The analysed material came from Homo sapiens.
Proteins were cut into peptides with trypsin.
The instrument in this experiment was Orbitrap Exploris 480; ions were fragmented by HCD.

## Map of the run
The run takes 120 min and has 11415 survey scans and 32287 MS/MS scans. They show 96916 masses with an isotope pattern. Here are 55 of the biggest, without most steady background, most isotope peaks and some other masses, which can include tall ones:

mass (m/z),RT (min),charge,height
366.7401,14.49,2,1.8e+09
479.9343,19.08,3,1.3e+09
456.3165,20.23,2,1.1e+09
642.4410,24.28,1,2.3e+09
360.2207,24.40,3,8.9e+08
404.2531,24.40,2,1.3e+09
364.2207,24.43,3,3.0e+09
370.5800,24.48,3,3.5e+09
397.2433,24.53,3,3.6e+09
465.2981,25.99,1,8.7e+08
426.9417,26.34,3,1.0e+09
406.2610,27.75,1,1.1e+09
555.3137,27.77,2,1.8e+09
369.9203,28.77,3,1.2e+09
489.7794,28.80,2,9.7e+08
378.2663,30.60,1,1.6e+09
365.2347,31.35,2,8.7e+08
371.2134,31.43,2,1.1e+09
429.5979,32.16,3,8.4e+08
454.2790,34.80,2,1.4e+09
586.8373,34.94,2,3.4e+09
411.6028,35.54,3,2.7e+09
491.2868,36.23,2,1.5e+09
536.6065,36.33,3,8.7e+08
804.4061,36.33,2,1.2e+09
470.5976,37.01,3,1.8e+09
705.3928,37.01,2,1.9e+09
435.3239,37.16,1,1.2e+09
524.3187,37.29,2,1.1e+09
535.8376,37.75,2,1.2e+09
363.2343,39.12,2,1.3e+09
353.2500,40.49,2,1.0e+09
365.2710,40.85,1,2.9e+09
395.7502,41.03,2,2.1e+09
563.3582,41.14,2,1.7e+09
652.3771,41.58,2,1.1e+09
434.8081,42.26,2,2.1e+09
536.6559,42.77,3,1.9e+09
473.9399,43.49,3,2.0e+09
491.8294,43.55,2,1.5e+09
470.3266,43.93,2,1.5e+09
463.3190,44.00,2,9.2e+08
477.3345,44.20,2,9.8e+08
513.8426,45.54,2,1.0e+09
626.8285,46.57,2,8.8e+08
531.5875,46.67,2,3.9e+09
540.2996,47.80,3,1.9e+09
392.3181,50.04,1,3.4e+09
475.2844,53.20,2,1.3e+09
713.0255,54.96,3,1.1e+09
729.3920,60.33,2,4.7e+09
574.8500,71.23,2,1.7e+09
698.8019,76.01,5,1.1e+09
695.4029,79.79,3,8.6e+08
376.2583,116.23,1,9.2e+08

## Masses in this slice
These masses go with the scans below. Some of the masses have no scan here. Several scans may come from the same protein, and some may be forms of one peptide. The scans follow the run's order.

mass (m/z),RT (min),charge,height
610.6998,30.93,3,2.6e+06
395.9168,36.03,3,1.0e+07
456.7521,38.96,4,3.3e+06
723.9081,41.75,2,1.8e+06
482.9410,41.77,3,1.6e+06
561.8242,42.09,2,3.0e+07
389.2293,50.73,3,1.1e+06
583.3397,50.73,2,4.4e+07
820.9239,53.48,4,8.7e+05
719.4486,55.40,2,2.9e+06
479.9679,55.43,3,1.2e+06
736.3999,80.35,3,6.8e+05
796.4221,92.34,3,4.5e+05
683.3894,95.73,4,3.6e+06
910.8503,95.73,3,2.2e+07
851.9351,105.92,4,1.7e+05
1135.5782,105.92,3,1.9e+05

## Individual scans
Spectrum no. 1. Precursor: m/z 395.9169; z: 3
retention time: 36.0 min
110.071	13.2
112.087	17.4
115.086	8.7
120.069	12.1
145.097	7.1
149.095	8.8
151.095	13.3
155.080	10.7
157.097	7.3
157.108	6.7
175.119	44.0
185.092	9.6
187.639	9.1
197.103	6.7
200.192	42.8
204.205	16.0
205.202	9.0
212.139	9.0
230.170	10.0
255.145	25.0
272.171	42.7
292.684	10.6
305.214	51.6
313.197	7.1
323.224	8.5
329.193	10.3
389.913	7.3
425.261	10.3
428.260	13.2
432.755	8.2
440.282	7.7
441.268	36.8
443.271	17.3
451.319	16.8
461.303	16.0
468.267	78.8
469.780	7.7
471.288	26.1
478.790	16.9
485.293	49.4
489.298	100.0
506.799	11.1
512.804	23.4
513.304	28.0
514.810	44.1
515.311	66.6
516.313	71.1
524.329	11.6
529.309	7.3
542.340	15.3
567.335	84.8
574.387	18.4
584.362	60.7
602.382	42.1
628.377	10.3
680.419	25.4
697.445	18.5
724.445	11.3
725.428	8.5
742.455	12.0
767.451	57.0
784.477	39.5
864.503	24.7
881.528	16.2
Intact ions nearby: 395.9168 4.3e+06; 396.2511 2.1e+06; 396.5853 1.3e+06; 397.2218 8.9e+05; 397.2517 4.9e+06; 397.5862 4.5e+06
Peak assignments: 175.119 is y1 +R | 272.171 is y2 +P | 485.293 is y4 +GR | 584.362 is y5 +V | 292.684 is y5^2 | 697.445 is y6 +I | 784.477 is y7 +S | 489.298 is b2 +(tmtpro)-PS | 602.382 is b3 +I | 157.108 is y1-18 | 255.145 is y2-17 | 468.267 is y4-17 | 567.335 is y5-17 | 680.419 is y6-17 | 767.451 is y7-17 | 471.288 is b2-18 | 461.303 is a2 | 574.387 is a3 | 389.913 is p-18^3 | 157.097 is int. VG | 313.197 is int. VGR | 112.087 is Imm-R-17 | 305.214 is cleaved tag
Peptide call: (tmtpro)-PSIVGRPR
Chance of being right: 99%
Protein: Actin, cytoplasmic 1 (ACTB, P60709) (or a close relative)

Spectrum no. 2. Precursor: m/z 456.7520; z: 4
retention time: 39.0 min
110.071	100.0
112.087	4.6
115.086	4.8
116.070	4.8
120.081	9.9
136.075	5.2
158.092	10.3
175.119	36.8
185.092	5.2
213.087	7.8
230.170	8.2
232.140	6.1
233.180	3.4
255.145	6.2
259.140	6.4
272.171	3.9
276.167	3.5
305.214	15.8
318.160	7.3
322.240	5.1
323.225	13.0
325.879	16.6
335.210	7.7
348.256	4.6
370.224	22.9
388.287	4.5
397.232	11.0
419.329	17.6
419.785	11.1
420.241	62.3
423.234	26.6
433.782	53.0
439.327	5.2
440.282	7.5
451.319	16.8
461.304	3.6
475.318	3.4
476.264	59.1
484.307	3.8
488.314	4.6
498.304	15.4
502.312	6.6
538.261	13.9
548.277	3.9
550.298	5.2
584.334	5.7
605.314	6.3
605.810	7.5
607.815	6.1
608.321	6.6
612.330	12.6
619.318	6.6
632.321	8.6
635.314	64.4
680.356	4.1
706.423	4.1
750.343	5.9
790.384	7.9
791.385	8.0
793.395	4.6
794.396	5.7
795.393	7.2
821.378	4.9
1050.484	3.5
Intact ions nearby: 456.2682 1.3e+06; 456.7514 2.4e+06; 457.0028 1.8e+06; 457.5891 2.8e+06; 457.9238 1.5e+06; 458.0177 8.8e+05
Peak assignments: none made
Peptide call: not identified

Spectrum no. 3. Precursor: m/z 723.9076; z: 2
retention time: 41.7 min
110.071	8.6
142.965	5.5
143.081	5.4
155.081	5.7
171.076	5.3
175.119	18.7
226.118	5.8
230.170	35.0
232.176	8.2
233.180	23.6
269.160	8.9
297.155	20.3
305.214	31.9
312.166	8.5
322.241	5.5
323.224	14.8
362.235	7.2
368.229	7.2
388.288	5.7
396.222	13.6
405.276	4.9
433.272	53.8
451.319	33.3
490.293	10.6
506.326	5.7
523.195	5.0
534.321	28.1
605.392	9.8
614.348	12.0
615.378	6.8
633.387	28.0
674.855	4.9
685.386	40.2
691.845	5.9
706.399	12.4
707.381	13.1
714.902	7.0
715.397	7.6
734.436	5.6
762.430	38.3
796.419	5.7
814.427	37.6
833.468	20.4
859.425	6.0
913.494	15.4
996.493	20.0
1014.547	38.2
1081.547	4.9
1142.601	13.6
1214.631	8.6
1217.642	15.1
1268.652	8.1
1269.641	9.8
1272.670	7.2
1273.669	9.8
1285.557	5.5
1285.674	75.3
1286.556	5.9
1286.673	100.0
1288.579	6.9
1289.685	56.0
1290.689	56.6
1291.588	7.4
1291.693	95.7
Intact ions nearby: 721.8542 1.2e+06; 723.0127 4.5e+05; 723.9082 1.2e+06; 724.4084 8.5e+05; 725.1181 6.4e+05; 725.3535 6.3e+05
Peak assignments: 451.319 is y1 +K(tmtpro) | 614.348 is y2 +M(diox) | 685.386 is y3 +A | 814.427 is y4 +E | 913.494 is y5 +V | 1014.547 is y6 +T | 433.272 is b1 +(tmtpro)-Q | 534.321 is b2 +T | 633.387 is b3 +V | 762.430 is b4 +E | 833.468 is b5 +A | 996.493 is b6 +M(diox) | 796.419 is y4-18 | 615.378 is b3-18 | 405.276 is a1 | 506.326 is a2 | 605.392 is a3 | 734.436 is a4 | 714.902 is p-18^2 | 715.397 is p-17^2 | 305.214 is cleaved tag
Peptide call: (tmtpro)-QTVEAM(diox)K(tmtpro)
Chance of being right: 90%
Protein: Inter-alpha-trypsin inhibitor heavy chain H2 (ITIH2, P19823)

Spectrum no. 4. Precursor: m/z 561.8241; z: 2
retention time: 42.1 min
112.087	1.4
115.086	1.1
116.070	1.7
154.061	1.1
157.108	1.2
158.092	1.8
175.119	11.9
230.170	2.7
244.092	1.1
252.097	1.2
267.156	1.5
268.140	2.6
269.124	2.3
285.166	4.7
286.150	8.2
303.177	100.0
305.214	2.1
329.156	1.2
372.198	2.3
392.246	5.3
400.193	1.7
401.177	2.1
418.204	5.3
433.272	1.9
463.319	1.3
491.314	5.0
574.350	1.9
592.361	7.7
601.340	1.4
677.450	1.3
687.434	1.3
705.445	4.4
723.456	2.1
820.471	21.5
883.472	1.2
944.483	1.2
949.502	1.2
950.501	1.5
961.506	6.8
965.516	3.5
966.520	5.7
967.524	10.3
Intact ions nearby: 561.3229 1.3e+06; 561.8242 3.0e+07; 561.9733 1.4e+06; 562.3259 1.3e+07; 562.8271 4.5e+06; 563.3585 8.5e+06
Peak assignments: 175.119 is y1 +R | 303.177 is y2 +Q | 418.204 is y3 +N(deam) | 392.246 is b1 +(tmtpro)-S | 491.314 is b2 +V | 592.361 is b3 +T | 705.445 is b4 +L | 820.471 is b5 +N(deam) | 157.108 is y1-18 | 158.092 is y1-17 | 285.166 is y2-18 | 286.150 is y2-17 | 400.193 is y3-18 | 401.177 is y3-17 | 574.350 is b3-18 | 687.434 is b4-18 | 463.319 is a2 | 677.450 is a4 | 244.092 is int. N(deam)Q | 112.087 is Imm-R-17 | 305.214 is cleaved tag
Peptide call: (tmtpro)-SVTLN(deam)QR
Chance of being right: 99%
Protein: Putative macrophage stimulating 1-like protein (MST1L, Q2TV78) (or a close relative)

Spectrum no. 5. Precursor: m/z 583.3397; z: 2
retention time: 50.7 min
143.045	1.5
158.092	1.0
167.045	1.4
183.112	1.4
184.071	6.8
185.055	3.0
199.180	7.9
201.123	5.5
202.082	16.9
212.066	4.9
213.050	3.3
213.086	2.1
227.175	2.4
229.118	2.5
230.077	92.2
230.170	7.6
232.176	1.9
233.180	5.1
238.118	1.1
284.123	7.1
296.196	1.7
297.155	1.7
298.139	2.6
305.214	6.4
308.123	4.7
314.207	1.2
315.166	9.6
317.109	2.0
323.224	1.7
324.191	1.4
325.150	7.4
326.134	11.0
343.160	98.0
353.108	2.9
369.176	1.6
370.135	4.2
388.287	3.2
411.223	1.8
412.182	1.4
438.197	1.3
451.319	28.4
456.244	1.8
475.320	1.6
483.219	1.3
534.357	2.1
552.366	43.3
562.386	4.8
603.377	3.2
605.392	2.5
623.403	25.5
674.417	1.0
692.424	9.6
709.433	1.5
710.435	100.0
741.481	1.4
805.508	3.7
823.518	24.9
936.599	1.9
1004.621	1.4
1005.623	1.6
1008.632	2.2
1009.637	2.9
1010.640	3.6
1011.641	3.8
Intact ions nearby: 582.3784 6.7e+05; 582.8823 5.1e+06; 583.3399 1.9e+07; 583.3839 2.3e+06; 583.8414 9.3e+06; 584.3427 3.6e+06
Peak assignments: 451.319 is y1 +K(tmtpro) | 552.366 is y2 +T | 623.403 is y3 +A | 710.435 is y4 +S | 823.518 is y5 +I | 936.599 is y6 +L | 230.077 is b2 +ND | 343.160 is b3 +L | 456.244 is b4 +I | 534.357 is y2-18 | 605.392 is y3-18 | 692.424 is y4-18 | 805.508 is y5-18 | 212.066 is b2-18 | 213.050 is b2-17 | 325.150 is b3-18 | 326.134 is b3-17 | 202.082 is a2 | 315.166 is a3 | 183.112 is int. IS-18 | 199.180 is int. LI-28 | 201.123 is int. IS | 227.175 is int. LI | 229.118 is int. DL | 296.196 is int. LIS-18 | 314.207 is int. LIS | 305.214 is cleaved tag
Peptide call: NDLISATK(tmtpro)
Chance of being right: 99%
Protein: Inter-alpha-trypsin inhibitor heavy chain H2 (ITIH2, P19823) (or a close relative)

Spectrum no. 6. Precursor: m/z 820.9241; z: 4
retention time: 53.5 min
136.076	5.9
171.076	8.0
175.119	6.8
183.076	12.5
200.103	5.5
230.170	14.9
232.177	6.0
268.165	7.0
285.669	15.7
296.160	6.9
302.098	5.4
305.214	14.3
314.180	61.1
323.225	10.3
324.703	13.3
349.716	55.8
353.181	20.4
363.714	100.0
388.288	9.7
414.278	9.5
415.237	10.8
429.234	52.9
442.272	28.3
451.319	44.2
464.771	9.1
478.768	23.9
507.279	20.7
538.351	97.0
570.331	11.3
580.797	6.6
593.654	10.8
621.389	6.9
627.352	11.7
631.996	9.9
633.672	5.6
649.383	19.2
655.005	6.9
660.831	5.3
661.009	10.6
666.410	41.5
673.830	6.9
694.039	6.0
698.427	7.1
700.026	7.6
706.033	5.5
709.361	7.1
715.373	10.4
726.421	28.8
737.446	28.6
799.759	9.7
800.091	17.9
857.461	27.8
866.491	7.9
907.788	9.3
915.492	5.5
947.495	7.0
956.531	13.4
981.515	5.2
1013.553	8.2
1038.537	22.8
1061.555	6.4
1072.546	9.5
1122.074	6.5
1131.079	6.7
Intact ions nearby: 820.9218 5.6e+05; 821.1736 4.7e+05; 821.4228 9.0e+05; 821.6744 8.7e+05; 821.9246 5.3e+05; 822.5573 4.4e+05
Peak assignments: 451.319 is y1 +K(tmtpro) | 538.351 is y2 +S | 666.410 is y3 +Q | 737.446 is y4 +A | 866.491 is y5 +E | 981.515 is y6 +D | 1038.537 is y7 +G | 442.272 is b1 +(tmtpro)-H | 570.331 is b2 +Q | 285.669 is b2^2 | 627.352 is b3 +G | 314.180 is b3^2 | 726.421 is b4 +V | 363.714 is b4^2 | 857.461 is b5 +M | 429.234 is b5^2 | 956.531 is b6 +V | 478.768 is b6^2 | 1013.553 is b7 +G | 507.279 is b7^2 | 580.797 is b8^2 +M(ox) | 673.830 is b10^2 +GQ(deam) | 593.654 is b11^3 +K(tmtpro) | 947.495 is b12^2 +D | 631.996 is b12^3 | 661.009 is b13^3 +S | 1072.546 is b14^2 +Y | 1122.074 is b15^2 +V | 649.383 is y3-17 | 324.703 is y3-18^2 | 414.278 is a1 | 698.427 is a4 | 200.103 is int. AQ | 302.098 is int. GDE | 136.076 is Imm-Y | 305.214 is cleaved tag
Peptide call: (tmtpro)-HQGVMVGM(ox)GQ(deam)K(tmtpro)DSYVGDEAQSK(tmtpro)
Chance of being right: 95%
Protein: Actin, cytoplasmic 1 (ACTB, P60709) (or a close relative)

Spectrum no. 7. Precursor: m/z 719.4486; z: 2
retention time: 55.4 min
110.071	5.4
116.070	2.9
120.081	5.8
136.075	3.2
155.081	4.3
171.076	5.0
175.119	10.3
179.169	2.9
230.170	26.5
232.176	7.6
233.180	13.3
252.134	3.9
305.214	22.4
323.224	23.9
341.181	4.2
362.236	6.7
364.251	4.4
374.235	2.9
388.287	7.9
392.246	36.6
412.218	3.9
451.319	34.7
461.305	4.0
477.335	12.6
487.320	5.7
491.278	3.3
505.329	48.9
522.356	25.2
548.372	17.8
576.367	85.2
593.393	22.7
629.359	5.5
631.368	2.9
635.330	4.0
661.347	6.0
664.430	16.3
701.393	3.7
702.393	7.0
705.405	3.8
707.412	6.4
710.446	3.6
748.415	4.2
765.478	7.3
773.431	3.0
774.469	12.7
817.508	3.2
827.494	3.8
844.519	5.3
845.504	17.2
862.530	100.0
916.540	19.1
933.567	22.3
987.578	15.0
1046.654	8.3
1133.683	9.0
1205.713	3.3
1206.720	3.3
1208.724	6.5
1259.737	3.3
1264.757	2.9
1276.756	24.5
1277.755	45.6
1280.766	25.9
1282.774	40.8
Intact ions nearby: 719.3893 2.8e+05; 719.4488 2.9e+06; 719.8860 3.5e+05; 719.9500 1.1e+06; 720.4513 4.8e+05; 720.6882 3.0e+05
Peak assignments: 451.319 is y1 +K(tmtpro) | 522.356 is y2 +A | 593.393 is y3 +A | 664.430 is y4 +A | 765.478 is y5 +T | 862.530 is y6 +P | 933.567 is y7 +A | 1046.654 is y8 +L | 392.246 is b1 +(tmtpro)-S | 505.329 is b2 +L | 576.367 is b3 +A | 774.469 is b5 +PT | 845.504 is b6 +A | 916.540 is b7 +A | 987.578 is b8 +A | 374.235 is y5-18^2 | 844.519 is y6-18 | 487.320 is b2-18 | 827.494 is b6-18 | 364.251 is a1 | 477.335 is a2 | 548.372 is a3 | 817.508 is a6 | 710.446 is p-18^2 | 341.181 is int. APTA | 412.218 is int. PTAAA | 305.214 is cleaved tag
Peptide call: (tmtpro)-SLAPTAAAK(tmtpro)
Chance of being right: 99%
Protein: Inter-alpha-trypsin inhibitor heavy chain H2 (ITIH2, P19823)

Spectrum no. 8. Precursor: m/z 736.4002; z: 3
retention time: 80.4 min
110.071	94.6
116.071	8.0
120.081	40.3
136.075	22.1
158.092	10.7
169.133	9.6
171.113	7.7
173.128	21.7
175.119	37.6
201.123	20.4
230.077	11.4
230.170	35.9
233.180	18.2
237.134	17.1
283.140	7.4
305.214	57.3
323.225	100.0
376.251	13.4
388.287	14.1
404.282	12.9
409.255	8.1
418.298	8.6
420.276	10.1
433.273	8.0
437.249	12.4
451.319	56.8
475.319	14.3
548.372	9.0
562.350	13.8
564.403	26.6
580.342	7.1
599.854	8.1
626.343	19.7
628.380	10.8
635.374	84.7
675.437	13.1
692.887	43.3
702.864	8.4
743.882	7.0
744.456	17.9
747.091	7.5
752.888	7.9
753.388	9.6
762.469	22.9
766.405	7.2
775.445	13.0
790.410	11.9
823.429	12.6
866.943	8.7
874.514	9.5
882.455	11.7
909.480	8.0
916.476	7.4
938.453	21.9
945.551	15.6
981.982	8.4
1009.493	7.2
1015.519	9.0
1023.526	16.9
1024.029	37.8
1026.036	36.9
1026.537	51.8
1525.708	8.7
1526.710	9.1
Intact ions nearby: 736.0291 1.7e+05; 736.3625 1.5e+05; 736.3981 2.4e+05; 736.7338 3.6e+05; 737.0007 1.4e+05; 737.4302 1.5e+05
Peak assignments: 175.119 is y1 +R | 628.380 is y6 | 775.445 is y7 +F | 874.514 is y8 +V | 945.551 is y9 +A | 599.854 is y11^2 +PR | 635.374 is y12^2 +A | 692.887 is y13^2 +D | 916.476 is y18^2 | 376.251 is b1 +(tmtpro)-A | 433.273 is b2 +G | 580.342 is b3 +F | 823.429 is b6 +AGD | 938.453 is b7 +D | 1009.493 is b8 +A | 790.410 is b13^2 | 882.455 is b15^2 +PS | 158.092 is y1-17 | 120.081 is Imm-F | 305.214 is cleaved tag
Peptide call: (tmtpro)-AGFAGDDAPRAVFPSIVGR
Chance of being right: 99%
Protein: Actin, cytoplasmic 1 (ACTB, P60709) (or a close relative)

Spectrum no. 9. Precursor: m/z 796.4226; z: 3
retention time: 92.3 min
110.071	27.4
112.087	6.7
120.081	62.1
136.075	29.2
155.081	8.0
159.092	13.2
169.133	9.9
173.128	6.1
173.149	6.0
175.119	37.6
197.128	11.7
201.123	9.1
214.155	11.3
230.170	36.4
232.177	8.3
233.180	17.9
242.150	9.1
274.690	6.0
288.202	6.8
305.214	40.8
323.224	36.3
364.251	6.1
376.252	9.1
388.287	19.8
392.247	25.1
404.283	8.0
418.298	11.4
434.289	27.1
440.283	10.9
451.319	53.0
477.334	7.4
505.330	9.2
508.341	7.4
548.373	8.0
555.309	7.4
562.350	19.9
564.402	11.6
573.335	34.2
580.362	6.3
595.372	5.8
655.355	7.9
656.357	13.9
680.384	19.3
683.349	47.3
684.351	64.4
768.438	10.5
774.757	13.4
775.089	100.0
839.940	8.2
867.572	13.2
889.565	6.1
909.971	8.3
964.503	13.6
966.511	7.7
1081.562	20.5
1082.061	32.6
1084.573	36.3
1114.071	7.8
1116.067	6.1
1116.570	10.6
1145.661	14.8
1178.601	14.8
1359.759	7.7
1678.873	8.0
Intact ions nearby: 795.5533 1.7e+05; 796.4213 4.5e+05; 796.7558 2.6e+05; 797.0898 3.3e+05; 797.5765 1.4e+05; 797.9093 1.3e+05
Peak assignments: 175.119 is y1 +R | 867.572 is y4 +FLK(tmtpro) | 434.289 is y4^2 | 1145.661 is y6 +YD | 573.335 is y6^2 | 1359.759 is y8 +VD | 680.384 is y8^2 | 1678.873 is y11 +GFD | 839.940 is y11^2 | 392.247 is b1 +(tmtpro)-S | 505.330 is b2 +L | 562.350 is b3 +G | 964.503 is b7-64 | 1178.601 is b9-64 | 364.251 is a1 | 477.334 is a2 | 775.089 is p-64^3 | 112.087 is Imm-R-17 | 120.081 is Imm-F | 136.075 is Imm-Y | 305.214 is cleaved tag
Peptide call: (tmtpro)-SLGM(ox)GFDVDYDFLK(tmtpro)R
Chance of being right: 99%
Protein: Inter-alpha-trypsin inhibitor heavy chain H2 (ITIH2, P19823)

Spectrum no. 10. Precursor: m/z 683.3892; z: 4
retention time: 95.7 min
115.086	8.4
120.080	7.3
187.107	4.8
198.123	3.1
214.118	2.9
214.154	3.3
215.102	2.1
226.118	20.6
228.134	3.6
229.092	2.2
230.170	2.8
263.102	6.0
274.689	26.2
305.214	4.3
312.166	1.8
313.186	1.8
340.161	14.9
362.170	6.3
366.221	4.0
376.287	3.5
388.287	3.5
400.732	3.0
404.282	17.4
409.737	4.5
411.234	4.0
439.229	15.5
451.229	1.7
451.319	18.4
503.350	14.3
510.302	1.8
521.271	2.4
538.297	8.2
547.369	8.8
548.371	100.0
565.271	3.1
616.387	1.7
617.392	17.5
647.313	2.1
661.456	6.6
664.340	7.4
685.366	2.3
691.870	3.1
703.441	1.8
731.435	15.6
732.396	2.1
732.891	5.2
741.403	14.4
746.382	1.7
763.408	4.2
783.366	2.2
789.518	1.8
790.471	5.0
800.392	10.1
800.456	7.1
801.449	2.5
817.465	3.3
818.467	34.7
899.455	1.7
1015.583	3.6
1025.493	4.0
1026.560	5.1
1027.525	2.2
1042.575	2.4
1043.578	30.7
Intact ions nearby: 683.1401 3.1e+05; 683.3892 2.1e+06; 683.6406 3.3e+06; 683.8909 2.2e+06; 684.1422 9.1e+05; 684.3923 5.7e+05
Peak assignments: 451.319 is y1 +K(tmtpro) | 548.371 is y2 +P | 274.689 is y2^2 | 661.456 is y3 +I | 789.518 is y4 +Q | 404.282 is b1 +(tmtpro)-V | 503.350 is b2 +V | 617.392 is b3 +N | 731.435 is b4 +N | 818.467 is b5 +S | 1043.578 is b7 +PQ | 800.456 is b5-18 | 1026.560 is b7-17 | 376.287 is a1 | 703.441 is a4 | 790.471 is a5 | 1015.583 is a7 | 187.107 is int. DV-28 | 198.123 is int. PQ-28 | 214.118 is int. VN | 215.102 is int. DV | 226.118 is int. PQ | 228.134 is int. VQ | 229.092 is int. NN | 263.102 is int. FD | 313.186 is int. NVV | 340.161 is int. PQN | 362.170 is int. VFD | 439.229 is int. PQNV | 451.229 is int. PQPQ | 538.297 is int. PQNVV | 565.271 is int. PQPQN | 664.340 is int. PQPQNV | 685.366 is int. PQNVVF | 120.080 is Imm-F | 305.214 is cleaved tag
Peptide call: (tmtpro)-VVNNSPQPQNVVFDVQIPK(tmtpro)
Chance of being right: 99%
Protein: Inter-alpha-trypsin inhibitor heavy chain H2 (ITIH2, P19823)

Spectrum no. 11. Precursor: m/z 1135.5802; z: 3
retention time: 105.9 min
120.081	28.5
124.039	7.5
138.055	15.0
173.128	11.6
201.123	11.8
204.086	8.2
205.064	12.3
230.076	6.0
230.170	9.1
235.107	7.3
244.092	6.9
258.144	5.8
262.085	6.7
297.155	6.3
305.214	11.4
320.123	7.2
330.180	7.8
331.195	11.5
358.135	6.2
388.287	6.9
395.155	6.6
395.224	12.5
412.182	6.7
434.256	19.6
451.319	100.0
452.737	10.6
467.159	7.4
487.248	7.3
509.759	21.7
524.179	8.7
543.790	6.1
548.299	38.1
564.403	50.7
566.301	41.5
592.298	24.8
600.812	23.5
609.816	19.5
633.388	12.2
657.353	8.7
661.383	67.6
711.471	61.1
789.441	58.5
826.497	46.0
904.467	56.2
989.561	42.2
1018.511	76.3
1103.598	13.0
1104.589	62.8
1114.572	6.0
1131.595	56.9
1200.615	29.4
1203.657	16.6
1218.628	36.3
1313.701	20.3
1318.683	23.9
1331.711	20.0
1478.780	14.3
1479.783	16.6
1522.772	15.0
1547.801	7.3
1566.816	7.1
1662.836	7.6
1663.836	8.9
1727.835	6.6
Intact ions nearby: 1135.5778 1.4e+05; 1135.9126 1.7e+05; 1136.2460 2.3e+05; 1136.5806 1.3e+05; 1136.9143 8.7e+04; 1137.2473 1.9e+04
Peak assignments: 451.319 is y1 +K(tmtpro) | 564.403 is y2 +L | 711.471 is y3 +F | 826.497 is y4 +D | 989.561 is y5 +Y | 1104.589 is y6 +D | 1203.657 is y7 +V | 1318.683 is y8 +D | 1522.772 is y10 +GF | 434.256 is b1 +(tmtpro)-E | 548.299 is b2 +N | 661.383 is b3 +I | 789.441 is b4 +Q | 904.467 is b5 +D | 1018.511 is b6 +N | 1131.595 is b7 +I | 1218.628 is b8 +S | 1331.711 is b9 +L | 1478.780 is b10 +F | 543.790 is y6-18^2 | 1662.836 is y12-64 | 1114.572 is b7-17 | 1200.615 is b8-18 | 1313.701 is b9-18 | 1547.801 is b11-18 | 633.388 is a3 | 1103.598 is a7 | 173.128 is int. IS-28 | 201.123 is int. IS | 205.064 is int. GM(ox) | 230.076 is int. DN | 235.107 is int. FS | 244.092 is int. QD | 258.144 is int. SLG | 262.085 is int. GM(ox)G | 320.123 is int. GFD | 358.135 is int. QDN | 467.159 is int. M(ox)GFD | 120.081 is Imm-F | 305.214 is cleaved tag | 1479.783 is b10 isotope | 1663.836 is y12-64 isotope
Peptide call: (tmtpro)-ENIQDNISLFSLGM(ox)GFDVDYDFLK(tmtpro)
Chance of being right: 99%
Protein: Inter-alpha-trypsin inhibitor heavy chain H2 (ITIH2, P19823)

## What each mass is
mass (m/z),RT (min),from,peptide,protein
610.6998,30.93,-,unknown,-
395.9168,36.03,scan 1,(tmtpro)-PSIVGRPR,ACTB (or a close relative)
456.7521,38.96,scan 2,unknown,-
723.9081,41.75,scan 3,(tmtpro)-QTVEAM(diox)K(tmtpro),ITIH2
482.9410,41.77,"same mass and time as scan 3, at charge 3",(tmtpro)-QTVEAM(diox)K(tmtpro),ITIH2
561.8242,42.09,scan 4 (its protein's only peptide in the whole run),(tmtpro)-SVTLN(deam)QR,MST1L (or a close relative) (rests on one peptide)
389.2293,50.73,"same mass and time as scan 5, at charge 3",NDLISATK(tmtpro),ITIH2 (or a close relative)
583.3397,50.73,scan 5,NDLISATK(tmtpro),ITIH2 (or a close relative)
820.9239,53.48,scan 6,(tmtpro)-HQGVMVGM(ox)GQ(deam)K(tmtpro)DSYVGDEAQSK(tmtpro),ACTB (or a close relative)
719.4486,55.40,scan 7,(tmtpro)-SLAPTAAAK(tmtpro),ITIH2
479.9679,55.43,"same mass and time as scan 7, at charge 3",(tmtpro)-SLAPTAAAK(tmtpro),ITIH2
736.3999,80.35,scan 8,(tmtpro)-AGFAGDDAPRAVFPSIVGR,ACTB (or a close relative)
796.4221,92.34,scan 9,(tmtpro)-SLGM(ox)GFDVDYDFLK(tmtpro)R,ITIH2
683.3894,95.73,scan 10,(tmtpro)-VVNNSPQPQNVVFDVQIPK(tmtpro),ITIH2
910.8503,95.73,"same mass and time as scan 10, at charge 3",(tmtpro)-VVNNSPQPQNVVFDVQIPK(tmtpro),ITIH2
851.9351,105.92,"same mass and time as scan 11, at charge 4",(tmtpro)-ENIQDNISLFSLGM(ox)GFDVDYDFLK(tmtpro),ITIH2
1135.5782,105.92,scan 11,(tmtpro)-ENIQDNISLFSLGM(ox)GFDVDYDFLK(tmtpro),ITIH2

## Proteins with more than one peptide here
- Scans 1, 6 and 8: 3 peptides of Actin, cytoplasmic 1 (ACTB, P60709). These scans cover residues 19-61 of its 375 residues. Each could also come from a close relative.
- Scans 3, 5, 7, 9, 10 and 11: 6 peptides of Inter-alpha-trypsin inhibitor heavy chain H2 (ITIH2, P19823). These scans cover residues 94-112, 328-334, 360-367, 440-464 and 597-605 of its 946 residues. 1 of the peptides could also come from a close relative.